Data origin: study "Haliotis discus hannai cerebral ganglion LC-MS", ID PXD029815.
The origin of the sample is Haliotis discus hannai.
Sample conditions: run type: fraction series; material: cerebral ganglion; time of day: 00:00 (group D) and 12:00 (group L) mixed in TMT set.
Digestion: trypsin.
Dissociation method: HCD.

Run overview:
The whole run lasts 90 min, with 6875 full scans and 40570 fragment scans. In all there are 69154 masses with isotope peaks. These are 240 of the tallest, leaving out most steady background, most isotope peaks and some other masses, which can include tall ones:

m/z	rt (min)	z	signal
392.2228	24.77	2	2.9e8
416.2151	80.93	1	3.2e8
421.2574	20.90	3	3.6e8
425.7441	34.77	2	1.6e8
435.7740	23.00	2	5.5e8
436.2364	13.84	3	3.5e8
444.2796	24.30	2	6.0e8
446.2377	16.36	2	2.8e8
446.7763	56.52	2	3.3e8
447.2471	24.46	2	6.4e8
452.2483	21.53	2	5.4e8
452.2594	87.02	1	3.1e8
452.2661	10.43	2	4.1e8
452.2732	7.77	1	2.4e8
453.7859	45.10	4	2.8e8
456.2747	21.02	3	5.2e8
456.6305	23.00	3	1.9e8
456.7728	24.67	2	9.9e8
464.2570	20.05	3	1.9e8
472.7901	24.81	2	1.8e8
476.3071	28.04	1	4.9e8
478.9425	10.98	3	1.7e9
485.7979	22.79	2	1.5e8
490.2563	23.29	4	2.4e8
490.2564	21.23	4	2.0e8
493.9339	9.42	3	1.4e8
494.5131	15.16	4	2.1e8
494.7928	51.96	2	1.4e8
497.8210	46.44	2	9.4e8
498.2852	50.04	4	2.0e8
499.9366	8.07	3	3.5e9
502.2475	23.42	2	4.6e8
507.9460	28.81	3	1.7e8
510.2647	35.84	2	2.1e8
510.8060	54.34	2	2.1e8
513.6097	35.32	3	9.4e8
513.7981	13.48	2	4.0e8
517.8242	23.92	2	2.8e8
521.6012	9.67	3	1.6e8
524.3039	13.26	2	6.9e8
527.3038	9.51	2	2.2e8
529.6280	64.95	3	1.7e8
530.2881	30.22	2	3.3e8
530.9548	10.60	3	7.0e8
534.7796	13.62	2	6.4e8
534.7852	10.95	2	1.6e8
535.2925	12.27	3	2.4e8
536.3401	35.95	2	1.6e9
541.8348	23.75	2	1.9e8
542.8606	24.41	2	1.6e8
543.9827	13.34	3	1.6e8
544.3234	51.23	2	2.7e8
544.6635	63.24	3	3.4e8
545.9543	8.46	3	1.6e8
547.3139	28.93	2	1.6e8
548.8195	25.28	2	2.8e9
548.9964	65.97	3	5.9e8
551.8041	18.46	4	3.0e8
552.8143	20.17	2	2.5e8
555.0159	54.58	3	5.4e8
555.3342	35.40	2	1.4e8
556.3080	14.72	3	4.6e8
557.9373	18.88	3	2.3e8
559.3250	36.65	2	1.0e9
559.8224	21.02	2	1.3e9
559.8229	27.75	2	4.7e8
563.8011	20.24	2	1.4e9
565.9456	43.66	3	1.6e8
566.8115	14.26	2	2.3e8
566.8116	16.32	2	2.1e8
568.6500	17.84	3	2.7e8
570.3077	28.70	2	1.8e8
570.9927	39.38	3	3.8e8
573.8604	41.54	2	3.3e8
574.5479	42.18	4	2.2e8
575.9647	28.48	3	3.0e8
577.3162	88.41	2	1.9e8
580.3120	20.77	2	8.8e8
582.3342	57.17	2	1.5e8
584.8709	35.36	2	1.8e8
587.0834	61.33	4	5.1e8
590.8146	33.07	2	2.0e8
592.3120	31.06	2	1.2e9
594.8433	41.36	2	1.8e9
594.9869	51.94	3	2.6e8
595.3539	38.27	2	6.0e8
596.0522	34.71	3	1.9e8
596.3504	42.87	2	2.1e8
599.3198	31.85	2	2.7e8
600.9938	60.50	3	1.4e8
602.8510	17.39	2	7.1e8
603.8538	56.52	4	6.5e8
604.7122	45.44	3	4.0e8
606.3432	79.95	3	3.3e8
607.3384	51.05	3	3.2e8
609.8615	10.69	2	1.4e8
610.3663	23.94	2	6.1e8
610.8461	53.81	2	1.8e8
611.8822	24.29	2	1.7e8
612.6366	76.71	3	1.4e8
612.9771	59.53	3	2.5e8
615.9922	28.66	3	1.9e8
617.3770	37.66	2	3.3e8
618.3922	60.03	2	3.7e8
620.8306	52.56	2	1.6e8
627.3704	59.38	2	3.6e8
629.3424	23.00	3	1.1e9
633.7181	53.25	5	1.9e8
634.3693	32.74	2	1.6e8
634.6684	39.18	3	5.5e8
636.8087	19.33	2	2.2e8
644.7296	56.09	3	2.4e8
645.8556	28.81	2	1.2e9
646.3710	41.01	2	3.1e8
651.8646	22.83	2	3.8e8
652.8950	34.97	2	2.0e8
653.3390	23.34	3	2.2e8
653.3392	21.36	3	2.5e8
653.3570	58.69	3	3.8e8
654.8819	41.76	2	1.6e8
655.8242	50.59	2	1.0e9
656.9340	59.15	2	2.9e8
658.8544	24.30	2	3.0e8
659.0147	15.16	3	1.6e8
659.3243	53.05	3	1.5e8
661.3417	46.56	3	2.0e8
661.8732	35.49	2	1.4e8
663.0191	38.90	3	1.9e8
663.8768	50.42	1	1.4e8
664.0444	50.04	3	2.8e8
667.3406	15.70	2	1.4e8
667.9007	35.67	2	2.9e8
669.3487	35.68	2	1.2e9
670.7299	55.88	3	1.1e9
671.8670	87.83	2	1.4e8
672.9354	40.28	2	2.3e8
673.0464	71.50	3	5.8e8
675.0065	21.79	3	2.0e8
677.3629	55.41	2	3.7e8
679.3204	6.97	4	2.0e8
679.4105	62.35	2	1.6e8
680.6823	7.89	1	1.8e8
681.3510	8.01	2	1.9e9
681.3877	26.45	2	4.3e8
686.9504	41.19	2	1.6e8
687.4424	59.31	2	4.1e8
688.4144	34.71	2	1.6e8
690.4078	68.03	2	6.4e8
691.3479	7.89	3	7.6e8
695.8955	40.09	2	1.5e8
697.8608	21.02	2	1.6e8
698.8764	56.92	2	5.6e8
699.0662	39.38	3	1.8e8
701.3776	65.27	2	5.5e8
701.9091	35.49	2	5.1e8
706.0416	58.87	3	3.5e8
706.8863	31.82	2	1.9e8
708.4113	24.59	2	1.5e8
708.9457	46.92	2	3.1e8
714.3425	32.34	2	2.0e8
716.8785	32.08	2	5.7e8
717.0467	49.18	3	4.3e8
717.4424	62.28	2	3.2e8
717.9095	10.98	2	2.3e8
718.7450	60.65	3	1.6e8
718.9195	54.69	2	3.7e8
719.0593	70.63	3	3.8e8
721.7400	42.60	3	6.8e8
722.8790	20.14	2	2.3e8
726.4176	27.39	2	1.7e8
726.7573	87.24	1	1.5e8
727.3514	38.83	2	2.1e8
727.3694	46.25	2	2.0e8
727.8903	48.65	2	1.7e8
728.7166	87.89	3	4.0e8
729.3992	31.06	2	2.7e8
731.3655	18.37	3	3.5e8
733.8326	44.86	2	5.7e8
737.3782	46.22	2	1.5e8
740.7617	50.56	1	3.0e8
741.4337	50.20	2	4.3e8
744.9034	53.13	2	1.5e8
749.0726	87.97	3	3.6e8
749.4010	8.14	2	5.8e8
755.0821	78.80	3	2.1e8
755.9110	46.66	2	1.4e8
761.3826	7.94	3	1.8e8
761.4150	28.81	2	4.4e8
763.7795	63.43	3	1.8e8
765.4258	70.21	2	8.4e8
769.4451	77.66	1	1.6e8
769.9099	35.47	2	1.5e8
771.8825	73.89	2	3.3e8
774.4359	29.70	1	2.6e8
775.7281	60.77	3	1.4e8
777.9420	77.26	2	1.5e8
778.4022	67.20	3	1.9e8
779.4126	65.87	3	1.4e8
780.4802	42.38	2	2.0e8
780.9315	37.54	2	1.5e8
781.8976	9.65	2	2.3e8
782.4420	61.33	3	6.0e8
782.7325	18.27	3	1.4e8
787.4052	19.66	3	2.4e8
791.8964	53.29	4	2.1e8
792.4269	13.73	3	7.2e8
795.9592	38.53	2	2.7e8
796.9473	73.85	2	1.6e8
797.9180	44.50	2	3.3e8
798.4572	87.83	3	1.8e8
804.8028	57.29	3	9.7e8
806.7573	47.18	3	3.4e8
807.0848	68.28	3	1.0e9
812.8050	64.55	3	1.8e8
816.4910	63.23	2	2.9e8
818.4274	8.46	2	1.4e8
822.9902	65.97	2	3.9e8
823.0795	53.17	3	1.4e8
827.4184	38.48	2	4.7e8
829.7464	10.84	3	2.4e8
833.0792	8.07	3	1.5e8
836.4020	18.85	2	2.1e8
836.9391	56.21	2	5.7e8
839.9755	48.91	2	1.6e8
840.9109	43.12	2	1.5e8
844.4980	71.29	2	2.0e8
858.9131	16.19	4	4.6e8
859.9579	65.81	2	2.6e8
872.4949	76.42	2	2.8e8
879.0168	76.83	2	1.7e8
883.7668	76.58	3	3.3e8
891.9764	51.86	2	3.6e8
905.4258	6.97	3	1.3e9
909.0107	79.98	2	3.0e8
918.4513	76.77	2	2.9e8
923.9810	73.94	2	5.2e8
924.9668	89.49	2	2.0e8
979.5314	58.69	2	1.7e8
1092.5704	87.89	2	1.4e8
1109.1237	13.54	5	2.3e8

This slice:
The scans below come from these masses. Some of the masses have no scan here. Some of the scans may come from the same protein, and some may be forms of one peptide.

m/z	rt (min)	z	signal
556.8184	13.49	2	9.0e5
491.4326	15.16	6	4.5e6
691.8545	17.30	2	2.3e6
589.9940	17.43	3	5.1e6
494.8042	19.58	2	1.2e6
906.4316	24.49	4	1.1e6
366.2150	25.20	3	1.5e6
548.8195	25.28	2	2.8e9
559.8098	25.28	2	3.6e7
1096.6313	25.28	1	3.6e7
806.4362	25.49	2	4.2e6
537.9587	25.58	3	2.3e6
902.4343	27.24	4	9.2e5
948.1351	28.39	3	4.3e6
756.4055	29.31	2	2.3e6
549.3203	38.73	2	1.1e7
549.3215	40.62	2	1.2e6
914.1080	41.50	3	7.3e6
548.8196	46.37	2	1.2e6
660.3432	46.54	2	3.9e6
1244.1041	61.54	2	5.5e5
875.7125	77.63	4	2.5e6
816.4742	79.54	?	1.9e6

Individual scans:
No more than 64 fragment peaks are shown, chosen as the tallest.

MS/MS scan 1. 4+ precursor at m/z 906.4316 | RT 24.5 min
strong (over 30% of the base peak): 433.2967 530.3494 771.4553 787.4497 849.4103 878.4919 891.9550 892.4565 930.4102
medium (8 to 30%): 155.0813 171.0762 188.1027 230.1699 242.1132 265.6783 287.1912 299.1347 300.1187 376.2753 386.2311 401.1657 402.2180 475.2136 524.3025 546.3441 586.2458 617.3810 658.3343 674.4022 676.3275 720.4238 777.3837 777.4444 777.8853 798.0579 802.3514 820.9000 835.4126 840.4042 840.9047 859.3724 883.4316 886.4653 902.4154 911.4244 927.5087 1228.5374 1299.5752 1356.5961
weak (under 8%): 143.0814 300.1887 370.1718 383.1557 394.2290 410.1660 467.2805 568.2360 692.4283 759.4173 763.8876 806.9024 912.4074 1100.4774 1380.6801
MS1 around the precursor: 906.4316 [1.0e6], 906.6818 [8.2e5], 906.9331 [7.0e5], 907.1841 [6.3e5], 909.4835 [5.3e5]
Peak annotations: 376.2753 is y1 | 433.2967 is y2 | 530.3494 is y3 | 265.6783 is y3^2+ | 617.3810 is y4 | 674.4022 is y5 | 771.4553 is y6 | 386.2311 is y6^2+ | 287.1912 is b1 | 402.2180 is b2 | 802.3514 is b6 | 859.3724 is b7 | 930.4102 is b8 | 1100.4774 is b10 | 1228.5374 is b11 | 1299.5752 is b12 | 1356.5961 is b13 | 300.1887 is y4-18^2+ | 912.4074 is b8-18 | 902.4154 is a8 | 143.0814 is internal P[Oxidation]G-28 | 155.0813 is internal GP | 171.0762 is internal P[Oxidation]G | 242.1132 is internal GAP[Oxidation] | 299.1347 is internal P[Oxidation]GQ | 300.1187 is internal P[Oxidation]GE | 370.1718 is internal AP[Oxidation]GQ | 401.1657 is internal P[Oxidation]GET | 586.2458 is internal P[Oxidation]GETGQ | 230.1699 is cleaved tag
Putative peptide: [TMT6plex]-GDNGNDGAP[Oxidation]GQAGPP[Oxidation]GPTGPAGYP[Oxidation]GETGQPGSPGK[TMT6plex], probability 20% / [TMT6plex]-GDNGNDGAP[Oxidation]GQAGPP[Oxidation]GPTGPAGYPGETGQP[Oxidation]GSPGK[TMT6plex], probability 5%
From: Type I collagen (A0A3G1ZIU1, Haliotis discus), if the peptide is right

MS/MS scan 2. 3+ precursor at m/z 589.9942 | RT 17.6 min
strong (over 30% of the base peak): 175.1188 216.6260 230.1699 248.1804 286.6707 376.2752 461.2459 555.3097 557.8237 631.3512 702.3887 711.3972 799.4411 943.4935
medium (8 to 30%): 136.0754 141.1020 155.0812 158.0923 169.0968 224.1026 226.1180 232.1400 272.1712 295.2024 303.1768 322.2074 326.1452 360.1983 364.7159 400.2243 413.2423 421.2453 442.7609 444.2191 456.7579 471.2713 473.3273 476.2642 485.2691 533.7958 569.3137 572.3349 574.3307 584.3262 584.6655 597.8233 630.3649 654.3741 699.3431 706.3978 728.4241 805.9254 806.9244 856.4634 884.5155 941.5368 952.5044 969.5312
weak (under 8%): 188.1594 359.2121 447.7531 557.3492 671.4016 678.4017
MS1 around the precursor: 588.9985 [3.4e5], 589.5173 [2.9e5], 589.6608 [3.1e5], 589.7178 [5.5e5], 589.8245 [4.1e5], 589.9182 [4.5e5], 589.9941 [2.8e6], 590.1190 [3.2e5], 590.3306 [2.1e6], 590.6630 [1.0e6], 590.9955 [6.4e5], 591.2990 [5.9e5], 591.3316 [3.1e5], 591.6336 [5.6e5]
Peak annotations: 175.1188 is y1 | 303.1768 is y2 | 360.1983 is y3 | 461.2459 is y4 | 574.3307 is y5 | 631.3512 is y6 | 702.3887 is y7 | 799.4411 is y8 | 400.2243 is y8^2+ | 856.4634 is y9 | 943.4935 is y10 | 572.3349 is b3 | 286.6707 is b3^2+ | 671.4016 is b4 | 728.4241 is b5 | 364.7159 is b5^2+ | 413.2423 is b6^2+ | 456.7579 is b7^2+ | 969.5312 is b8 | 485.2691 is b8^2+ | 533.7958 is b9^2+ | 569.3137 is b10^2+ | 597.8233 is b11^2+ | 158.0923 is y1-17 | 444.2191 is y4-17 | 555.3097 is b3-17 | 711.3972 is b5-17 | 447.7531 is b7-18^2+ | 952.5044 is b8-17 | 476.2642 is b8-18^2+ | 941.5368 is a8 | 141.1020 is internal PA-28 | 155.0812 is internal GP | 169.0968 is internal PA | 226.1180 is internal GPA | 230.1699 is cleaved tag
Putative peptide: [TMT6plex]-RGEVGPSGPAGLTGQR, probability 99%
From: Type I collagen (A0A3G1ZIU1, Haliotis discus)

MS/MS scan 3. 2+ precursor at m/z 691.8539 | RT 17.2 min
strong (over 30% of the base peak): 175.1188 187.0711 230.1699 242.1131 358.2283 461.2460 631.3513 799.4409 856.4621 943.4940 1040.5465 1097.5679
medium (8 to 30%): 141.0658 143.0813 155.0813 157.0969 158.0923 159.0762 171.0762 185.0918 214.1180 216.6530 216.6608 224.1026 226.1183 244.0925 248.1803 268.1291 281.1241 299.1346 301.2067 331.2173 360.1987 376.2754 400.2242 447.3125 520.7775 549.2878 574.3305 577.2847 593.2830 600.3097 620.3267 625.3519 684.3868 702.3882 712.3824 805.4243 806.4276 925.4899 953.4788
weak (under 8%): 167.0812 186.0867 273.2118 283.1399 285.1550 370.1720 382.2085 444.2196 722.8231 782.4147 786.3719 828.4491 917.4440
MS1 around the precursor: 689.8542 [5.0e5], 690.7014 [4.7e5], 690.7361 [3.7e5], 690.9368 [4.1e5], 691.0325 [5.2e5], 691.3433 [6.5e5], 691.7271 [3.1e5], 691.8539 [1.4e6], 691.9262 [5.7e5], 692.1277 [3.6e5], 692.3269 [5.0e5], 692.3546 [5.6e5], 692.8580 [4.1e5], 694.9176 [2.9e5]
Against scan 2, this peptide measures about 385.27 Da lighter. Shared peaks include that scan's y4, y5, y6, y7, y8, y8^2+, y9 and y10. Moved by the same mass: that scan's b3 to 187.0711 (b2 here).
Peak annotations: 175.1188 is y1 | 360.1987 is y3 | 461.2460 is y4 | 574.3305 is y5 | 631.3513 is y6 | 702.3882 is y7 | 799.4409 is y8 | 400.2242 is y8^2+ | 856.4621 is y9 | 943.4940 is y10 | 1040.5465 is y11 | 520.7775 is y11^2+ | 1097.5679 is y12 | 549.2878 is y12^2+ | 187.0711 is b2 | 158.0923 is y1-17 | 444.2196 is y4-17 | 782.4147 is y8-17 | 925.4899 is y10-18 | 268.1291 is b3-18 | 159.0762 is a2 | 155.0813 is internal GP | 157.0969 is internal VG | 167.0812 is internal PS-18 | 185.0918 is internal PS | 186.0867 is internal GQ | 224.1026 is internal GPS-18 | 226.1183 is internal GPA | 242.1131 is internal GPS | 283.1399 is internal GPAG | 299.1346 is internal GPSG
Putative peptide: GEVGPSGPAGLTGQR, probability 99%
From: Type I collagen (A0A3G1ZIU1, Haliotis discus)

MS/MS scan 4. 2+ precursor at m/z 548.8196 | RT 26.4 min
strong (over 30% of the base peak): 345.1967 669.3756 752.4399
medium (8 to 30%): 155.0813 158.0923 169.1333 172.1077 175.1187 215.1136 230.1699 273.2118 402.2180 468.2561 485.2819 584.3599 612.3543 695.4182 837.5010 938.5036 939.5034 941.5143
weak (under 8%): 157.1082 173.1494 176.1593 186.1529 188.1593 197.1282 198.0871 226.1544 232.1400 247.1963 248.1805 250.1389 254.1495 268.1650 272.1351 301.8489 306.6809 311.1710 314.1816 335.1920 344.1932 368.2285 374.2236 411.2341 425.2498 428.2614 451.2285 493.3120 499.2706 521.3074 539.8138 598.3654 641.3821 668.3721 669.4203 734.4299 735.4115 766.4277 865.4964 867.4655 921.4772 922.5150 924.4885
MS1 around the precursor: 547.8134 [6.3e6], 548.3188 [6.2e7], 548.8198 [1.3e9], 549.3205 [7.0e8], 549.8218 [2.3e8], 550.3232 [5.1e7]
Peak annotations: 175.1187 is y1 | 232.1400 is y2 | 428.2614 is y4 | 485.2819 is y5 | 598.3654 is y6 | 695.4182 is y7 | 752.4399 is y8 | 345.1967 is b1 | 402.2180 is b2 | 499.2706 is b3 | 612.3543 is b4 | 669.3756 is b5 | 766.4277 is b6 | 865.4964 is b7 | 922.5150 is b8 | 157.1082 is y1-18 | 158.0923 is y1-17 | 215.1136 is y2-17 | 314.1816 is y3-17 | 411.2341 is y4-17 | 468.2561 is y5-17 | 735.4115 is y8-17 | 374.2236 is a2 | 584.3599 is a4 | 641.3821 is a5 | 837.5010 is a7 | 539.8138 is prec-18^2+ | 155.0813 is internal GP | 169.1333 is internal PV-28 | 197.1282 is internal PV | 254.1495 is internal GPV | 268.1650 is internal GPL | 311.1710 is internal GPVG | 521.3074 is internal PLGPVG | 230.1699 is cleaved tag
Putative peptide: [TMT6plex]-DGPLGPVGR, probability 99%
From: Type I collagen (A0A3G1ZIU1, Haliotis discus)

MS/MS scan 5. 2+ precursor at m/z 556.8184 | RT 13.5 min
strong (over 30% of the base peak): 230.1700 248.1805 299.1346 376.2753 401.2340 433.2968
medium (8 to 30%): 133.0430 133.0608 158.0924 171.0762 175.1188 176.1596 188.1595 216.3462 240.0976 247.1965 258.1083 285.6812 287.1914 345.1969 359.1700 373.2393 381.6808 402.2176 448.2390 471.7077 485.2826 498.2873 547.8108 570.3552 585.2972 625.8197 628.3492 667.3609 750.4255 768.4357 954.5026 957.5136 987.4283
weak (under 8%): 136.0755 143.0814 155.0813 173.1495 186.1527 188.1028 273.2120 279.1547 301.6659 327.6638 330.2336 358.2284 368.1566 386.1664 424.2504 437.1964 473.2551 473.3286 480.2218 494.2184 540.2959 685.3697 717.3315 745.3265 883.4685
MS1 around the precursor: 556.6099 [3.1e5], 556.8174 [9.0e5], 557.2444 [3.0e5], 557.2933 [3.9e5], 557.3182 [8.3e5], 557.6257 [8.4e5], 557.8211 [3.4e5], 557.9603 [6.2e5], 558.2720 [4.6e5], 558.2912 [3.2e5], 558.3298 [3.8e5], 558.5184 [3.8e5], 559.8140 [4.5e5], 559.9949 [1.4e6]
Relative to scan 4, the neutral mass is about 16.00 Da heavier. Shared peaks include scan 4's b1, b2, y1 and y5. Shifted by that mass: scan 4's b4 to 628.3492, b5 to 685.3697, y8 to 768.4357.
Peak annotations: 175.1188 is y1 | 485.2826 is y5 | 768.4357 is y8 | 345.1969 is b1 | 402.2176 is b2 | 628.3492 is b4 | 685.3697 is b5 | 158.0924 is y1-17 | 667.3609 is b5-18 | 547.8108 is prec-18^2+ | 230.1700 is cleaved tag
Putative peptide: [TMT6plex]-DGP[Oxidation]LGPVGR, probability 65%
From: Type I collagen (A0A3G1ZIU1, Haliotis discus), if the peptide is right

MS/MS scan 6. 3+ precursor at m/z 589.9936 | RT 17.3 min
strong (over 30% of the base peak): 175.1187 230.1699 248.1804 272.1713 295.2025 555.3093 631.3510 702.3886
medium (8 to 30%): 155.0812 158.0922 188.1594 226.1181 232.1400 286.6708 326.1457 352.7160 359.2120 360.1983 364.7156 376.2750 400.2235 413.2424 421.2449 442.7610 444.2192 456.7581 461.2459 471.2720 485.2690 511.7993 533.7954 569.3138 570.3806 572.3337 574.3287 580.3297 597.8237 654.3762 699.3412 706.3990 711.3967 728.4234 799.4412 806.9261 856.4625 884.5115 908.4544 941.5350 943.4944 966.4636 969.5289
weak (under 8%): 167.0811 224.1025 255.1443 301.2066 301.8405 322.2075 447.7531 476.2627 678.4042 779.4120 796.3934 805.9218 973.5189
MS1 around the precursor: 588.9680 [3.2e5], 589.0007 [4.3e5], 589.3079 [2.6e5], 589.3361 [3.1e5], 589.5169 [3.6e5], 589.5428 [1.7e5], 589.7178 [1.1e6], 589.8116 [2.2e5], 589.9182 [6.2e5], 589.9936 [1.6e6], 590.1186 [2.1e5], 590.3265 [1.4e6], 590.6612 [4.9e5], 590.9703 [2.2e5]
The same precursor as scan 2 and at about the same time. Shared peaks include that scan's y4, y5, y6, y7, y8, y8^2+, y9 and y10.
Peak annotations: 175.1187 is y1 | 360.1983 is y3 | 461.2459 is y4 | 574.3287 is y5 | 631.3510 is y6 | 702.3886 is y7 | 799.4412 is y8 | 400.2235 is y8^2+ | 856.4625 is y9 | 943.4944 is y10 | 572.3337 is b3 | 286.6708 is b3^2+ | 728.4234 is b5 | 364.7156 is b5^2+ | 413.2424 is b6^2+ | 456.7581 is b7^2+ | 969.5289 is b8 | 485.2690 is b8^2+ | 533.7954 is b9^2+ | 569.3138 is b10^2+ | 597.8237 is b11^2+ | 158.0922 is y1-17 | 444.2192 is y4-17 | 555.3093 is b3-17 | 711.3967 is b5-17 | 447.7531 is b7-18^2+ | 476.2627 is b8-18^2+ | 941.5350 is a8 | 155.0812 is internal GP | 226.1181 is internal GPA | 230.1699 is cleaved tag
Putative peptide: [TMT6plex]-RGEVGPSGPAGLTGQR, probability 99%
From: Type I collagen (A0A3G1ZIU1, Haliotis discus)

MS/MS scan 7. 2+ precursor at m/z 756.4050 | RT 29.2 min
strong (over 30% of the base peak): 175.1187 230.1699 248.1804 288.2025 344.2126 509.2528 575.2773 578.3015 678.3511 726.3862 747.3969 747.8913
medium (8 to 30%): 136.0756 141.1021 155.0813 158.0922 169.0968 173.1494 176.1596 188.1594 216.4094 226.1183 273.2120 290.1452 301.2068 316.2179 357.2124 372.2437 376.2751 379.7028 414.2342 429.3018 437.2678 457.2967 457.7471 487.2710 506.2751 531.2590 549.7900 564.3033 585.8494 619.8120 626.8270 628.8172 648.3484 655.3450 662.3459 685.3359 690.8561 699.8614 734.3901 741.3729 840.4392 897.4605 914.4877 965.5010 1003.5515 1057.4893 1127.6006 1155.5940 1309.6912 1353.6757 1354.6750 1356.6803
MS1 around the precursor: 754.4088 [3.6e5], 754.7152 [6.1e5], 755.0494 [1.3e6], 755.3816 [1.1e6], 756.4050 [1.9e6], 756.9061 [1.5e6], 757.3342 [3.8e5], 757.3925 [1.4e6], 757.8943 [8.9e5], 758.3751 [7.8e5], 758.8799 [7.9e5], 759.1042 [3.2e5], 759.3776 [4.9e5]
Peak annotations: 357.2124 is y4 | 414.2342 is y5 | 655.3450 is y8 | 914.4877 is b7 | 457.7471 is b7^2+ | 506.2751 is b8^2+ | 549.7900 is b9^2+ | 1155.5940 is b10 | 578.3015 is b10^2+ | 626.8270 is b11^2+ | 662.3459 is b12^2+ | 690.8561 is b13^2+ | 741.3729 is b5-17 | 840.4392 is b6-17 | 897.4605 is b7-17 | 1127.6006 is a10 | 747.3969 is prec-18^2+ | 747.8913 is prec-17^2+ | 226.1183 is internal GPA | 230.1699 is cleaved tag
Putative peptide: [TMT6plex]-GERGEVGPSGPAGL, probability 99%
From: Type I collagen (A0A3G1ZIU1, Haliotis discus)

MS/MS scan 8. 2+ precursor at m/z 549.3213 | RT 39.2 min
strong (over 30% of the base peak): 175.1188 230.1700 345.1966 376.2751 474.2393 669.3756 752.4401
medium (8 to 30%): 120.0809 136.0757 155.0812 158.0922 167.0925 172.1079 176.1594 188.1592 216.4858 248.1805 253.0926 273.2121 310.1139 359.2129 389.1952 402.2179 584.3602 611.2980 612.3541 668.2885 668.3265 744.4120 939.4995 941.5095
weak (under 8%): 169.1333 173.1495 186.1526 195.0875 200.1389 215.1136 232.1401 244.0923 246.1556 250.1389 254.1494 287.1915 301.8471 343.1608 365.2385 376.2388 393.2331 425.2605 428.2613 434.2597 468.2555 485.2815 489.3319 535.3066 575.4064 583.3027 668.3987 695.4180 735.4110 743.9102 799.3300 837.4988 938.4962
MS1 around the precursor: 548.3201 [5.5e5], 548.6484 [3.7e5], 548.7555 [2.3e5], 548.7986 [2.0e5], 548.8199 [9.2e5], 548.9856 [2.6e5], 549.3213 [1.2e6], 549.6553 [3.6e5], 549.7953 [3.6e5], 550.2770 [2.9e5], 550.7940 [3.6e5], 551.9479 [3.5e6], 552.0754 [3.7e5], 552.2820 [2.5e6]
Peak annotations: 175.1188 is y1 | 232.1401 is y2 | 428.2613 is y4 | 485.2815 is y5 | 695.4180 is y7 | 752.4401 is y8 | 345.1966 is b1 | 402.2179 is b2 | 612.3541 is b4 | 669.3756 is b5 | 158.0922 is y1-17 | 215.1136 is y2-17 | 468.2555 is y5-17 | 735.4110 is y8-17 | 584.3602 is a4 | 254.1494 is internal GPV | 230.1700 is cleaved tag
Putative peptide: [TMT6plex]-DGPLGPVGR via the M+1 peak, probability 99%
From: Type I collagen (A0A3G1ZIU1, Haliotis discus)

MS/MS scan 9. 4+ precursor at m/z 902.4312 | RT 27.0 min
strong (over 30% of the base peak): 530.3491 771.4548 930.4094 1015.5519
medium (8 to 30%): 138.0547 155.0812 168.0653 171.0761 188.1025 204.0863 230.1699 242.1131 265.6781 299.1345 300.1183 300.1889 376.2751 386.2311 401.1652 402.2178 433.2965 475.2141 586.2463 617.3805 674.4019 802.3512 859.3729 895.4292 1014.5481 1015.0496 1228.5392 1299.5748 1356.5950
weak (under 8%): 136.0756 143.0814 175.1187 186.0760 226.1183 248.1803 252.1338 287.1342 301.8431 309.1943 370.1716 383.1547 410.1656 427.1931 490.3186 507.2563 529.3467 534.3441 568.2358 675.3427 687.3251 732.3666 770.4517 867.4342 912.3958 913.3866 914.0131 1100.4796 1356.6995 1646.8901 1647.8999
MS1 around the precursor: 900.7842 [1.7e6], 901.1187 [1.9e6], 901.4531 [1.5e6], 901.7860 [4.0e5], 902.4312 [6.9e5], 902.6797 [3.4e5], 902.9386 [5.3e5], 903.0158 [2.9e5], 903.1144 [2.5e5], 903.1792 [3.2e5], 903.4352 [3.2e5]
Peak annotations: 376.2751 is y1 | 433.2965 is y2 | 530.3491 is y3 | 265.6781 is y3^2+ | 617.3805 is y4 | 309.1943 is y4^2+ | 674.4019 is y5 | 771.4548 is y6 | 386.2311 is y6^2+ | 1356.6995 is y12 | 402.2178 is b2 | 687.3251 is b5 | 802.3512 is b6 | 859.3729 is b7 | 930.4094 is b8 | 1100.4796 is b10 | 1228.5392 is b11 | 1299.5748 is b12 | 1356.5950 is b13 | 300.1889 is y4-18^2+ | 912.3958 is b8-18 | 913.3866 is b8-17 | 143.0814 is internal P[Oxidation]G-28 | 155.0812 is internal GP | 171.0761 is internal P[Oxidation]G | 226.1183 is internal QP | 242.1131 is internal GAP[Oxidation] | 252.1338 is internal GPP | 287.1342 is internal TGQ | 299.1345 is internal P[Oxidation]GQ | 300.1183 is internal P[Oxidation]GE | 370.1716 is internal AP[Oxidation]GQ | 401.1652 is internal P[Oxidation]GET | 427.1931 is internal P[Oxidation]GQAG | 507.2563 is internal PPGPTG | 586.2463 is internal P[Oxidation]GETGQ | 136.0756 is immonium Y | 230.1699 is cleaved tag
Putative peptide: [TMT6plex]-GDNGNDGAP[Oxidation]GQAGPPGPTGPAGYP[Oxidation]GETGQPGSPGK[TMT6plex], probability 35%
From: Type I collagen (A0A3G1ZIU1, Haliotis discus), if the peptide is right

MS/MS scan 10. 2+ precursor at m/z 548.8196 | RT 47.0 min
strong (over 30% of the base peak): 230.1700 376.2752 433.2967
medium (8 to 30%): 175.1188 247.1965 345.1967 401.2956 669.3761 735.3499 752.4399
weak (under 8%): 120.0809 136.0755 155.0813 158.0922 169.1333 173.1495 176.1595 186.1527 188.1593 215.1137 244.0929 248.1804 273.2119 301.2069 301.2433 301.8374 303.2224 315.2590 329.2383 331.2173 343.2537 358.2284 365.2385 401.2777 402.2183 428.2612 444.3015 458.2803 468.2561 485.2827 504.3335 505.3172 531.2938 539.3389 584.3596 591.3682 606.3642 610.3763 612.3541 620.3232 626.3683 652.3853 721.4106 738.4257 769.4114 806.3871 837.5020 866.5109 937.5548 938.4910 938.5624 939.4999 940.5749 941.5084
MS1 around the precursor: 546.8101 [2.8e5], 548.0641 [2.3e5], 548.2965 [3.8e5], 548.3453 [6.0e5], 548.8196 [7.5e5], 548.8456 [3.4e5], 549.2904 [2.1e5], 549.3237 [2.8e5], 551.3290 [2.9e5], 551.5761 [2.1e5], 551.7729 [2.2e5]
Same precursor as scan 4, but 21 min later. Recurring here: scan 4's b1, b2, b4, b5, y1, y4, y5 and y8.
Peak annotations: 175.1188 is y1 | 428.2612 is y4 | 485.2827 is y5 | 752.4399 is y8 | 345.1967 is b1 | 402.2183 is b2 | 612.3541 is b4 | 669.3761 is b5 | 158.0922 is y1-17 | 215.1137 is y2-17 | 468.2561 is y5-17 | 584.3596 is a4 | 230.1700 is cleaved tag
Putative peptide: [TMT6plex]-DGPLGPVGR, probability 75%
From: Type I collagen (A0A3G1ZIU1, Haliotis discus), if the peptide is right

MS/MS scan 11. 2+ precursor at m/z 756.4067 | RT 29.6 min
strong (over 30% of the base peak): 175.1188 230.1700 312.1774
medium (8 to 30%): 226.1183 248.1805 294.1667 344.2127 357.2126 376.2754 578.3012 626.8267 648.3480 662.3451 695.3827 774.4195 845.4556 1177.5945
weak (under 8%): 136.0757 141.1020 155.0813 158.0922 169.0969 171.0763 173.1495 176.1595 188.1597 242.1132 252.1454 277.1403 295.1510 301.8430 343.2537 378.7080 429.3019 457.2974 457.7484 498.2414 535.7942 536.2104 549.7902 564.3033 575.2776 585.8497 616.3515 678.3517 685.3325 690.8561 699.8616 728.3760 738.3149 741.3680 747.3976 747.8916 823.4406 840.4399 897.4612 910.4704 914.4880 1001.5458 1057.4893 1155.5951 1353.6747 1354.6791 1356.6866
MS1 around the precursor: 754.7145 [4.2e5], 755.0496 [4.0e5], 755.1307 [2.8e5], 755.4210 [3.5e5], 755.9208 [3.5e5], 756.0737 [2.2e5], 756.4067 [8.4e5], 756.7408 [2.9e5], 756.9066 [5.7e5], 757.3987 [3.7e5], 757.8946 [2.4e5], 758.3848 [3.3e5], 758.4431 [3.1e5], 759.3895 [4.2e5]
Same precursor as scan 7 and at about the same time. Recurring here: scan 7's b7^2+, b9^2+, b10, b10^2+, b11^2+, b12^2+, b13^2+ and y4.
Peak annotations: 357.2126 is y4 | 914.4880 is b7 | 457.7484 is b7^2+ | 549.7902 is b9^2+ | 1155.5951 is b10 | 578.3012 is b10^2+ | 626.8267 is b11^2+ | 662.3451 is b12^2+ | 690.8561 is b13^2+ | 741.3680 is b5-17 | 840.4399 is b6-17 | 897.4612 is b7-17 | 747.3976 is prec-18^2+ | 747.8916 is prec-17^2+ | 230.1700 is cleaved tag
Putative peptide: [TMT6plex]-GERGEVGPSGPAGL, probability 70%
From: Type I collagen (A0A3G1ZIU1, Haliotis discus), if the peptide is right

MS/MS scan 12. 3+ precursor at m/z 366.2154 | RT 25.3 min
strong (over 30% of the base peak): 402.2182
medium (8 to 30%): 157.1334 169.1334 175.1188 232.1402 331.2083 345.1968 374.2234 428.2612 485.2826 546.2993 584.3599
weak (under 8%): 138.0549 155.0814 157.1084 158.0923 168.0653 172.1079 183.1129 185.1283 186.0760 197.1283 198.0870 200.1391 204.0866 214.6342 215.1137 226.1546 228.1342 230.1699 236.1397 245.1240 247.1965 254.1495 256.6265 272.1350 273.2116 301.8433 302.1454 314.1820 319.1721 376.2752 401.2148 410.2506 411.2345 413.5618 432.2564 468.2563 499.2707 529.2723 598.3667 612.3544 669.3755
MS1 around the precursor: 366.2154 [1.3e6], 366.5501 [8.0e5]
Same neutral mass as scan 4, at another charge. The peaks in common include that scan's b3, b4, b5, y1, y2, y4, y5 and y6.
Peak annotations: 175.1188 is y1 | 232.1402 is y2 | 331.2083 is y3 | 428.2612 is y4 | 214.6342 is y4^2+ | 485.2826 is y5 | 598.3667 is y6 | 345.1968 is b1 | 402.2182 is b2 | 499.2707 is b3 | 612.3544 is b4 | 669.3755 is b5 | 157.1084 is y1-18 | 158.0923 is y1-17 | 215.1137 is y2-17 | 314.1820 is y3-17 | 410.2506 is y4-18 | 411.2345 is y4-17 | 468.2563 is y5-17 | 374.2234 is a2 | 584.3599 is a4 | 155.0814 is internal GP | 169.1334 is internal PV-28 | 197.1283 is internal PV | 254.1495 is internal GPV | 230.1699 is cleaved tag
Putative peptide: [TMT6plex]-DGPLGPVGR, probability 99%
From: Type I collagen (A0A3G1ZIU1, Haliotis discus)

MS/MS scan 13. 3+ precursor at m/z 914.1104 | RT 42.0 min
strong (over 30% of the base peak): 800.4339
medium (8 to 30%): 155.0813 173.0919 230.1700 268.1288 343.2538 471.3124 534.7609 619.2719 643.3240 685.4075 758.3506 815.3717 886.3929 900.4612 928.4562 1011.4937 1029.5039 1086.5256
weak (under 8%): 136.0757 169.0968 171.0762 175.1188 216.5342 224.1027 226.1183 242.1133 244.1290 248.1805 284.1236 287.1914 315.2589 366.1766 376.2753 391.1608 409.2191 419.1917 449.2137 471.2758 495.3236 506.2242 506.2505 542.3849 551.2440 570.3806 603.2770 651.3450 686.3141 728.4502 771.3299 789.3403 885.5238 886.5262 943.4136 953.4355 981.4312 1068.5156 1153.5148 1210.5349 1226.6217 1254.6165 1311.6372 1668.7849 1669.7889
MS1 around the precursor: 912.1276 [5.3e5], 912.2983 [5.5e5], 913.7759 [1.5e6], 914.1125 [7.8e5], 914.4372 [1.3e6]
Peak annotations: 287.1914 is b1 | 471.2758 is b3 | 643.3240 is b5 | 758.3506 is b6 | 815.3717 is b7 | 928.4562 is b8 | 1029.5039 is b9 | 1086.5256 is b10 | 1254.6165 is b12 | 1311.6372 is b13 | 1011.4937 is b9-18 | 1068.5156 is b10-18 | 900.4612 is a8 | 1226.6217 is a12 | 224.1027 is internal PSG-18 | 226.1183 is internal GPA | 242.1133 is internal PSG | 136.0757 is immonium Y | 230.1700 is cleaved tag
Putative peptide: [TMT6plex]-GPSGDDGLTGPAGPSGPPGPPGPPGYGPV, probability 90%
From: Type I collagen (A0A3G1ZIU1, Haliotis discus)

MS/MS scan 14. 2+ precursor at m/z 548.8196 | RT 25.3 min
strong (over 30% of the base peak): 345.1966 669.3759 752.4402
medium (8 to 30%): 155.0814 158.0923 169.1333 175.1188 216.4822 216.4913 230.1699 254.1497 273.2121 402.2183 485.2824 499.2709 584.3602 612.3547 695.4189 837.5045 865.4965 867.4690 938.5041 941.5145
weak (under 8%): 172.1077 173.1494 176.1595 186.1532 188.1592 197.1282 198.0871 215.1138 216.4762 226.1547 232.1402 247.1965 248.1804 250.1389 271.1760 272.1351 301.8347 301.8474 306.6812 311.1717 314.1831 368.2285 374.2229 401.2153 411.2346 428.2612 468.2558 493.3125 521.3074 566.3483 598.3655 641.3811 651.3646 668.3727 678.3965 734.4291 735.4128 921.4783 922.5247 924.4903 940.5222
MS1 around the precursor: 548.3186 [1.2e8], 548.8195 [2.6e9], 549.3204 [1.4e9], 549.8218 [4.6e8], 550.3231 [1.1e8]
Same precursor as scan 4. Recurring here: that scan's b8, y1, y2, y4, y5, y6, y7 and y8.
Peak annotations: 175.1188 is y1 | 232.1402 is y2 | 428.2612 is y4 | 485.2824 is y5 | 598.3655 is y6 | 695.4189 is y7 | 752.4402 is y8 | 345.1966 is b1 | 402.2183 is b2 | 499.2709 is b3 | 612.3547 is b4 | 669.3759 is b5 | 865.4965 is b7 | 922.5247 is b8 | 158.0923 is y1-17 | 215.1138 is y2-17 | 314.1831 is y3-17 | 411.2346 is y4-17 | 468.2558 is y5-17 | 678.3965 is y7-17 | 735.4128 is y8-17 | 651.3646 is b5-18 | 374.2229 is a2 | 584.3602 is a4 | 641.3811 is a5 | 837.5045 is a7 | 155.0814 is internal GP | 169.1333 is internal PV-28 | 197.1282 is internal PV | 254.1497 is internal GPV | 311.1717 is internal GPVG | 521.3074 is internal PLGPVG | 230.1699 is cleaved tag
Putative peptide: [TMT6plex]-DGPLGPVGR, probability 98%
From: Type I collagen (A0A3G1ZIU1, Haliotis discus)

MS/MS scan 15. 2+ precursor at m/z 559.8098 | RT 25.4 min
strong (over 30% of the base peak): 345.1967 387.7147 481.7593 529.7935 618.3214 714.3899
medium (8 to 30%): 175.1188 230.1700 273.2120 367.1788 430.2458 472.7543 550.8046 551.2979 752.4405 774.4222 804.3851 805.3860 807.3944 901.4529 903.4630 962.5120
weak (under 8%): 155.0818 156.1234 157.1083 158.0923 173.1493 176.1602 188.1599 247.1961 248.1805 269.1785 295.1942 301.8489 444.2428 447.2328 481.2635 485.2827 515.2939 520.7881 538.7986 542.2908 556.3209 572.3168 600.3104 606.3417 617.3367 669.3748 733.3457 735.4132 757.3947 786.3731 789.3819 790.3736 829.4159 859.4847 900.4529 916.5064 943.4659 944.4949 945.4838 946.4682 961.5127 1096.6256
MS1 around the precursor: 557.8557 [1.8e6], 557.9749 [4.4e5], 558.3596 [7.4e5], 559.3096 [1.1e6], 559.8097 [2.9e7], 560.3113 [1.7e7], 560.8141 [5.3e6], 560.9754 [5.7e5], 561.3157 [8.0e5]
Peak annotations: -
Putative peptide: no peptide assigned

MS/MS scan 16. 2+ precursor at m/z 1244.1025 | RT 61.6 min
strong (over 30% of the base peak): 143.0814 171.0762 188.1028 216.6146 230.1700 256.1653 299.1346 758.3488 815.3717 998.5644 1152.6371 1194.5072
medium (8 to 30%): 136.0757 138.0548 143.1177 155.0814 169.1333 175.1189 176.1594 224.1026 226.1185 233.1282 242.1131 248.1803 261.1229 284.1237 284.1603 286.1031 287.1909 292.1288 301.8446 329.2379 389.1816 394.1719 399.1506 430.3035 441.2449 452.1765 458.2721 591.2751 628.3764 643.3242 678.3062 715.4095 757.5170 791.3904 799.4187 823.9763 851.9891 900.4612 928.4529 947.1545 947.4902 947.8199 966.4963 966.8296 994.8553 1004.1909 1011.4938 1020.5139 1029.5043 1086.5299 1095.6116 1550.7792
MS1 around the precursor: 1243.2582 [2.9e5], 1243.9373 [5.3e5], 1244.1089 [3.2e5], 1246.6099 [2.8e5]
Against scan 13, this peptide measures about 253.12 Da lighter. Shared peaks include that scan's b1, b5, b6, b7, b8, b9 and b10.
Peak annotations: 287.1909 is b1 | 643.3242 is b5 | 758.3488 is b6 | 815.3717 is b7 | 928.4529 is b8 | 1029.5043 is b9 | 1086.5299 is b10 | 1011.4938 is b9-18 | 900.4612 is a8 | 136.0757 is immonium Y | 230.1700 is cleaved tag
Putative peptide: [TMT6plex]-GPSGDDGLTGPAGPSGPPGPPGPPGY, probability 65%
From: Type I collagen (A0A3G1ZIU1, Haliotis discus), if the peptide is right

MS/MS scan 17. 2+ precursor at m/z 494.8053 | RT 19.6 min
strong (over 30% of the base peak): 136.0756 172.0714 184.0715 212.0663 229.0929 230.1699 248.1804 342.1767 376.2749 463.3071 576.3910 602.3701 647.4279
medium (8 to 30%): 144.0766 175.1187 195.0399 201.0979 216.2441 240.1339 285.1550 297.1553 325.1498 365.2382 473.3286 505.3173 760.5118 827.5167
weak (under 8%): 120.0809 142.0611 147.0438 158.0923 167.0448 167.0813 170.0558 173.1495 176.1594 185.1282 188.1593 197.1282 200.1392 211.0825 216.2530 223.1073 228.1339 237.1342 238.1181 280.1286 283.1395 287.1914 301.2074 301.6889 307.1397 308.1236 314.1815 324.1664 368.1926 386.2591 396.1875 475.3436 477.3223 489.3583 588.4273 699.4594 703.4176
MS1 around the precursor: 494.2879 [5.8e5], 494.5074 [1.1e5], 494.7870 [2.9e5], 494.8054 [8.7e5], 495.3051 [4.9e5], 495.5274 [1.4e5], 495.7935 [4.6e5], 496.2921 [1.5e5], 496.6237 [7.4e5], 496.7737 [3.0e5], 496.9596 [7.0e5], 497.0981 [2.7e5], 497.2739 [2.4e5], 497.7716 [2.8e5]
Peak annotations: 376.2749 is y1 | 463.3071 is y2 | 576.3910 is y3 | 647.4279 is y4 | 760.5118 is y5 | 229.0929 is b2 | 342.1767 is b3 | 211.0825 is b2-18 | 212.0663 is b2-17 | 324.1664 is b3-18 | 325.1498 is b3-17 | 396.1875 is b4-17 | 201.0979 is a2 | 314.1815 is a3 | 185.1282 is internal IA | 200.1392 is internal NI-28 | 228.1339 is internal NI | 230.1699 is cleaved tag
Putative peptide: NNIALSK[TMT6plex], probability 99%
From: RNA helicase (PL10, A0AAU7PER0, Haliotis discus)

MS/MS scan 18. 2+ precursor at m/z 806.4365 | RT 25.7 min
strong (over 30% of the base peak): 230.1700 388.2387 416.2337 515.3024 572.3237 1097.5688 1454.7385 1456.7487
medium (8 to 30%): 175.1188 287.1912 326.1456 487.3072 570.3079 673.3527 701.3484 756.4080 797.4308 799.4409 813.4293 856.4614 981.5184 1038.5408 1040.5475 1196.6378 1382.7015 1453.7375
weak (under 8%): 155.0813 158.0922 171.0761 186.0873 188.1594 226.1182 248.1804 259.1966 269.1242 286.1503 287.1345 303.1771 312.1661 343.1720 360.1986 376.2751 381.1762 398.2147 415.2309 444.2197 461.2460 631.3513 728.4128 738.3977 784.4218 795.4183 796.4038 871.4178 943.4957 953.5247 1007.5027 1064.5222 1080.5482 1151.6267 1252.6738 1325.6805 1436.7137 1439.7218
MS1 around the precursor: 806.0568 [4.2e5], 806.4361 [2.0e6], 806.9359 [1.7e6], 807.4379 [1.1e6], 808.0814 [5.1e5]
Compared with scan 3, this peptide measures about 229.17 Da heavier. Recurring here: scan 3's y3, y4, y6, y8, y9, y10, y11 and y12. Shifted by that mass: that scan's b2 to 416.2337.
Peak annotations: 175.1188 is y1 | 303.1771 is y2 | 360.1986 is y3 | 461.2460 is y4 | 631.3513 is y6 | 799.4409 is y8 | 856.4614 is y9 | 943.4957 is y10 | 1040.5475 is y11 | 1097.5688 is y12 | 1196.6378 is y13 | 1325.6805 is y14 | 287.1912 is b1 | 416.2337 is b2 | 515.3024 is b3 | 572.3237 is b4 | 756.4080 is b6 | 813.4293 is b7 | 981.5184 is b9 | 1038.5408 is b10 | 1151.6267 is b11 | 1252.6738 is b12 | 158.0922 is y1-17 | 286.1503 is y2-17 | 343.1720 is y3-17 | 444.2197 is y4-17 | 1080.5482 is y12-17 | 738.3977 is b6-18 | 795.4183 is b7-18 | 259.1966 is a1 | 388.2387 is a2 | 487.3072 is a3 | 728.4128 is a6 | 953.5247 is a9 | 797.4308 is prec-18^2+ | 155.0813 is internal GP | 186.0873 is internal GQ | 226.1182 is internal GPA | 269.1242 is internal TGQ-18 | 287.1345 is internal TGQ | 230.1700 is cleaved tag
Putative peptide: [TMT6plex]-GEVGPSGPAGLTGQR, probability 99%
From: Type I collagen (A0A3G1ZIU1, Haliotis discus)

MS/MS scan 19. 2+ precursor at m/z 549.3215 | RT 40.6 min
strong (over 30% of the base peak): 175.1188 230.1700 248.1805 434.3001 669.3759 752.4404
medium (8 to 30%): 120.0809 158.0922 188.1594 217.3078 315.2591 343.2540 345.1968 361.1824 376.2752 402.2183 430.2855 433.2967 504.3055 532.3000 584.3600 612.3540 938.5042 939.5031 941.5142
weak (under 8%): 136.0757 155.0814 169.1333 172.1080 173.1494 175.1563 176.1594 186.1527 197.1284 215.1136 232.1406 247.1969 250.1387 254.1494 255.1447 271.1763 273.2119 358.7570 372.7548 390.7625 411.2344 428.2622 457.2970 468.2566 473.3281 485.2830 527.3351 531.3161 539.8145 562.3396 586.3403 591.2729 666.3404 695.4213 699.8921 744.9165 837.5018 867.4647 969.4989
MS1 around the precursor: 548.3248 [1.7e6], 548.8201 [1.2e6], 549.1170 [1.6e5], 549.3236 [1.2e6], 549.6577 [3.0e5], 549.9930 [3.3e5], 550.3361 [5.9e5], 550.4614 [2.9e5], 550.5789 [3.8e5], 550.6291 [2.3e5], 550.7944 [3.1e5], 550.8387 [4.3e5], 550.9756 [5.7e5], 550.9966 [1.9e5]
Peak annotations: 175.1188 is y1 | 232.1406 is y2 | 428.2622 is y4 | 485.2830 is y5 | 695.4213 is y7 | 752.4404 is y8 | 345.1968 is b1 | 402.2183 is b2 | 612.3540 is b4 | 669.3759 is b5 | 158.0922 is y1-17 | 215.1136 is y2-17 | 411.2344 is y4-17 | 468.2566 is y5-17 | 584.3600 is a4 | 539.8145 is prec-18^2+ | 254.1494 is internal GPV | 230.1700 is cleaved tag
Putative peptide: [TMT6plex]-DGPLGPVGR via the M+1 peak, probability 99%
From: Type I collagen (A0A3G1ZIU1, Haliotis discus)

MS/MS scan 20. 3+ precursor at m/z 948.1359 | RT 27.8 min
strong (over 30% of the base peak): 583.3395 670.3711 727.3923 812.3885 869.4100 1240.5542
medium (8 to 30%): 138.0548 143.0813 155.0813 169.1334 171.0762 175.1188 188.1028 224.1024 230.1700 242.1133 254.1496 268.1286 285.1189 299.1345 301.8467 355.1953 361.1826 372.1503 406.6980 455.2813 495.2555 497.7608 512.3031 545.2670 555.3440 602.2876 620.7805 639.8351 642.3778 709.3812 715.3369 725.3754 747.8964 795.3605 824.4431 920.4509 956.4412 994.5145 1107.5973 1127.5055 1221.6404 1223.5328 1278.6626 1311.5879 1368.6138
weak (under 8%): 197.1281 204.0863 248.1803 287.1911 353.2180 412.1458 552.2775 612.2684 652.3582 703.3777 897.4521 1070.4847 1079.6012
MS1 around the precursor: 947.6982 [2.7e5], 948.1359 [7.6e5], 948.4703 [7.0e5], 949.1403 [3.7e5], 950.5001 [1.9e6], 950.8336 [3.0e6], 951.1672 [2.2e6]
Peak annotations: 175.1188 is y1 | 361.1826 is y3 | 545.2670 is y5 | 602.2876 is y6 | 715.3369 is y7 | 812.3885 is y8 | 406.6980 is y8^2+ | 869.4100 is y9 | 956.4412 is y10 | 1070.4847 is y11 | 1127.5055 is y12 | 1240.5542 is y13 | 620.7805 is y13^2+ | 1311.5879 is y14 | 1368.6138 is y15 | 287.1911 is b1 | 455.2813 is b3 | 512.3031 is b4 | 583.3395 is b5 | 670.3711 is b6 | 727.3923 is b7 | 824.4431 is b8 | 994.5145 is b10 | 1107.5973 is b11 | 1221.6404 is b12 | 1278.6626 is b13 | 795.3605 is y8-17 | 1223.5328 is y13-17 | 612.2684 is y13-17^2+ | 652.3582 is b6-18 | 709.3812 is b7-18 | 555.3440 is a5 | 642.3778 is a6 | 1079.6012 is a11 | 143.0813 is internal P[Oxidation]G-28 | 155.0813 is internal GP | 169.1334 is internal PV-28 | 171.0762 is internal P[Oxidation]G | 197.1281 is internal PV | 224.1024 is internal SGP-18 | 242.1133 is internal SGP | 254.1496 is internal GPV | 268.1286 is internal GPP[Oxidation] | 285.1189 is internal P[Oxidation]GN | 299.1345 is internal GAP[Oxidation]G | 372.1503 is internal P[Oxidation]GNS | 495.2555 is internal PP[Oxidation]GLN | 552.2775 is internal PP[Oxidation]GLNG | 230.1700 is cleaved tag
Putative peptide: [TMT6plex]-GPAGASGPP[Oxidation]GLNGPVGAP[Oxidation]GNSGPP[Oxidation]GPSGER, probability 75%
From: Type I collagen (A0A3G1ZIU1, Haliotis discus), if the peptide is right

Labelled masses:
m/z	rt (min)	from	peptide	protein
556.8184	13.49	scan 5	[TMT6plex]-DGP[Oxidation]LGPVGR (uncertain)	Type I collagen (A0A3G1ZIU1), if the peptide is right
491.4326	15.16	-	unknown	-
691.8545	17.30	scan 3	GEVGPSGPAGLTGQR	Type I collagen (A0A3G1ZIU1)
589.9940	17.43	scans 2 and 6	[TMT6plex]-RGEVGPSGPAGLTGQR	Type I collagen (A0A3G1ZIU1)
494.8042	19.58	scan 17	NNIALSK[TMT6plex]	PL10
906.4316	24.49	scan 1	[TMT6plex]-GDNGNDGAP[Oxidation]GQAGPP[Oxidation]GPTGPAGYP[Oxidation]GETGQPGSPGK[TMT6plex] (only a guess)	Type I collagen (A0A3G1ZIU1), if the peptide is right
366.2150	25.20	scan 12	[TMT6plex]-DGPLGPVGR	Type I collagen (A0A3G1ZIU1)
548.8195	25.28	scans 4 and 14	[TMT6plex]-DGPLGPVGR	Type I collagen (A0A3G1ZIU1)
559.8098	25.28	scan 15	unknown	-
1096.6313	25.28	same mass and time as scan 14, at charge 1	[TMT6plex]-DGPLGPVGR	Type I collagen (A0A3G1ZIU1)
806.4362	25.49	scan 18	[TMT6plex]-GEVGPSGPAGLTGQR	Type I collagen (A0A3G1ZIU1)
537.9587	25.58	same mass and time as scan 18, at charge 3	[TMT6plex]-GEVGPSGPAGLTGQR	Type I collagen (A0A3G1ZIU1)
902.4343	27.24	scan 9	[TMT6plex]-GDNGNDGAP[Oxidation]GQAGPPGPTGPAGYP[Oxidation]GETGQPGSPGK[TMT6plex] (only a guess)	Type I collagen (A0A3G1ZIU1), if the peptide is right
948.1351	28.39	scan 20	[TMT6plex]-GPAGASGPP[Oxidation]GLNGPVGAP[Oxidation]GNSGPP[Oxidation]GPSGER (uncertain)	Type I collagen (A0A3G1ZIU1), if the peptide is right
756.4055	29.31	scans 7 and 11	[TMT6plex]-GERGEVGPSGPAGL	Type I collagen (A0A3G1ZIU1)
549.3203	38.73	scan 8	[TMT6plex]-DGPLGPVGR via the M+1 peak	Type I collagen (A0A3G1ZIU1)
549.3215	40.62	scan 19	[TMT6plex]-DGPLGPVGR via the M+1 peak	Type I collagen (A0A3G1ZIU1)
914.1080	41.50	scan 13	[TMT6plex]-GPSGDDGLTGPAGPSGPPGPPGPPGYGPV	Type I collagen (A0A3G1ZIU1)
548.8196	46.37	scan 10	[TMT6plex]-DGPLGPVGR (uncertain)	Type I collagen (A0A3G1ZIU1), if the peptide is right
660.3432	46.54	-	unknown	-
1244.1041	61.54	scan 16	[TMT6plex]-GPSGDDGLTGPAGPSGPPGPPGPPGY (uncertain)	Type I collagen (A0A3G1ZIU1), if the peptide is right
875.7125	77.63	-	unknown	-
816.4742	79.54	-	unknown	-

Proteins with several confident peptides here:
- Scans 2, 3, 4, 6, 7, 8, 12, 13, 14, 18 and 19: 5 peptides of Type I collagen (A0A3G1ZIU1, Haliotis discus). These scans cover residues 957-965, 1003-1020 and 1105-1133 of its 1378 residues. Scans 1, 5, 9, 10, 11, 16 and 20 may belong here too.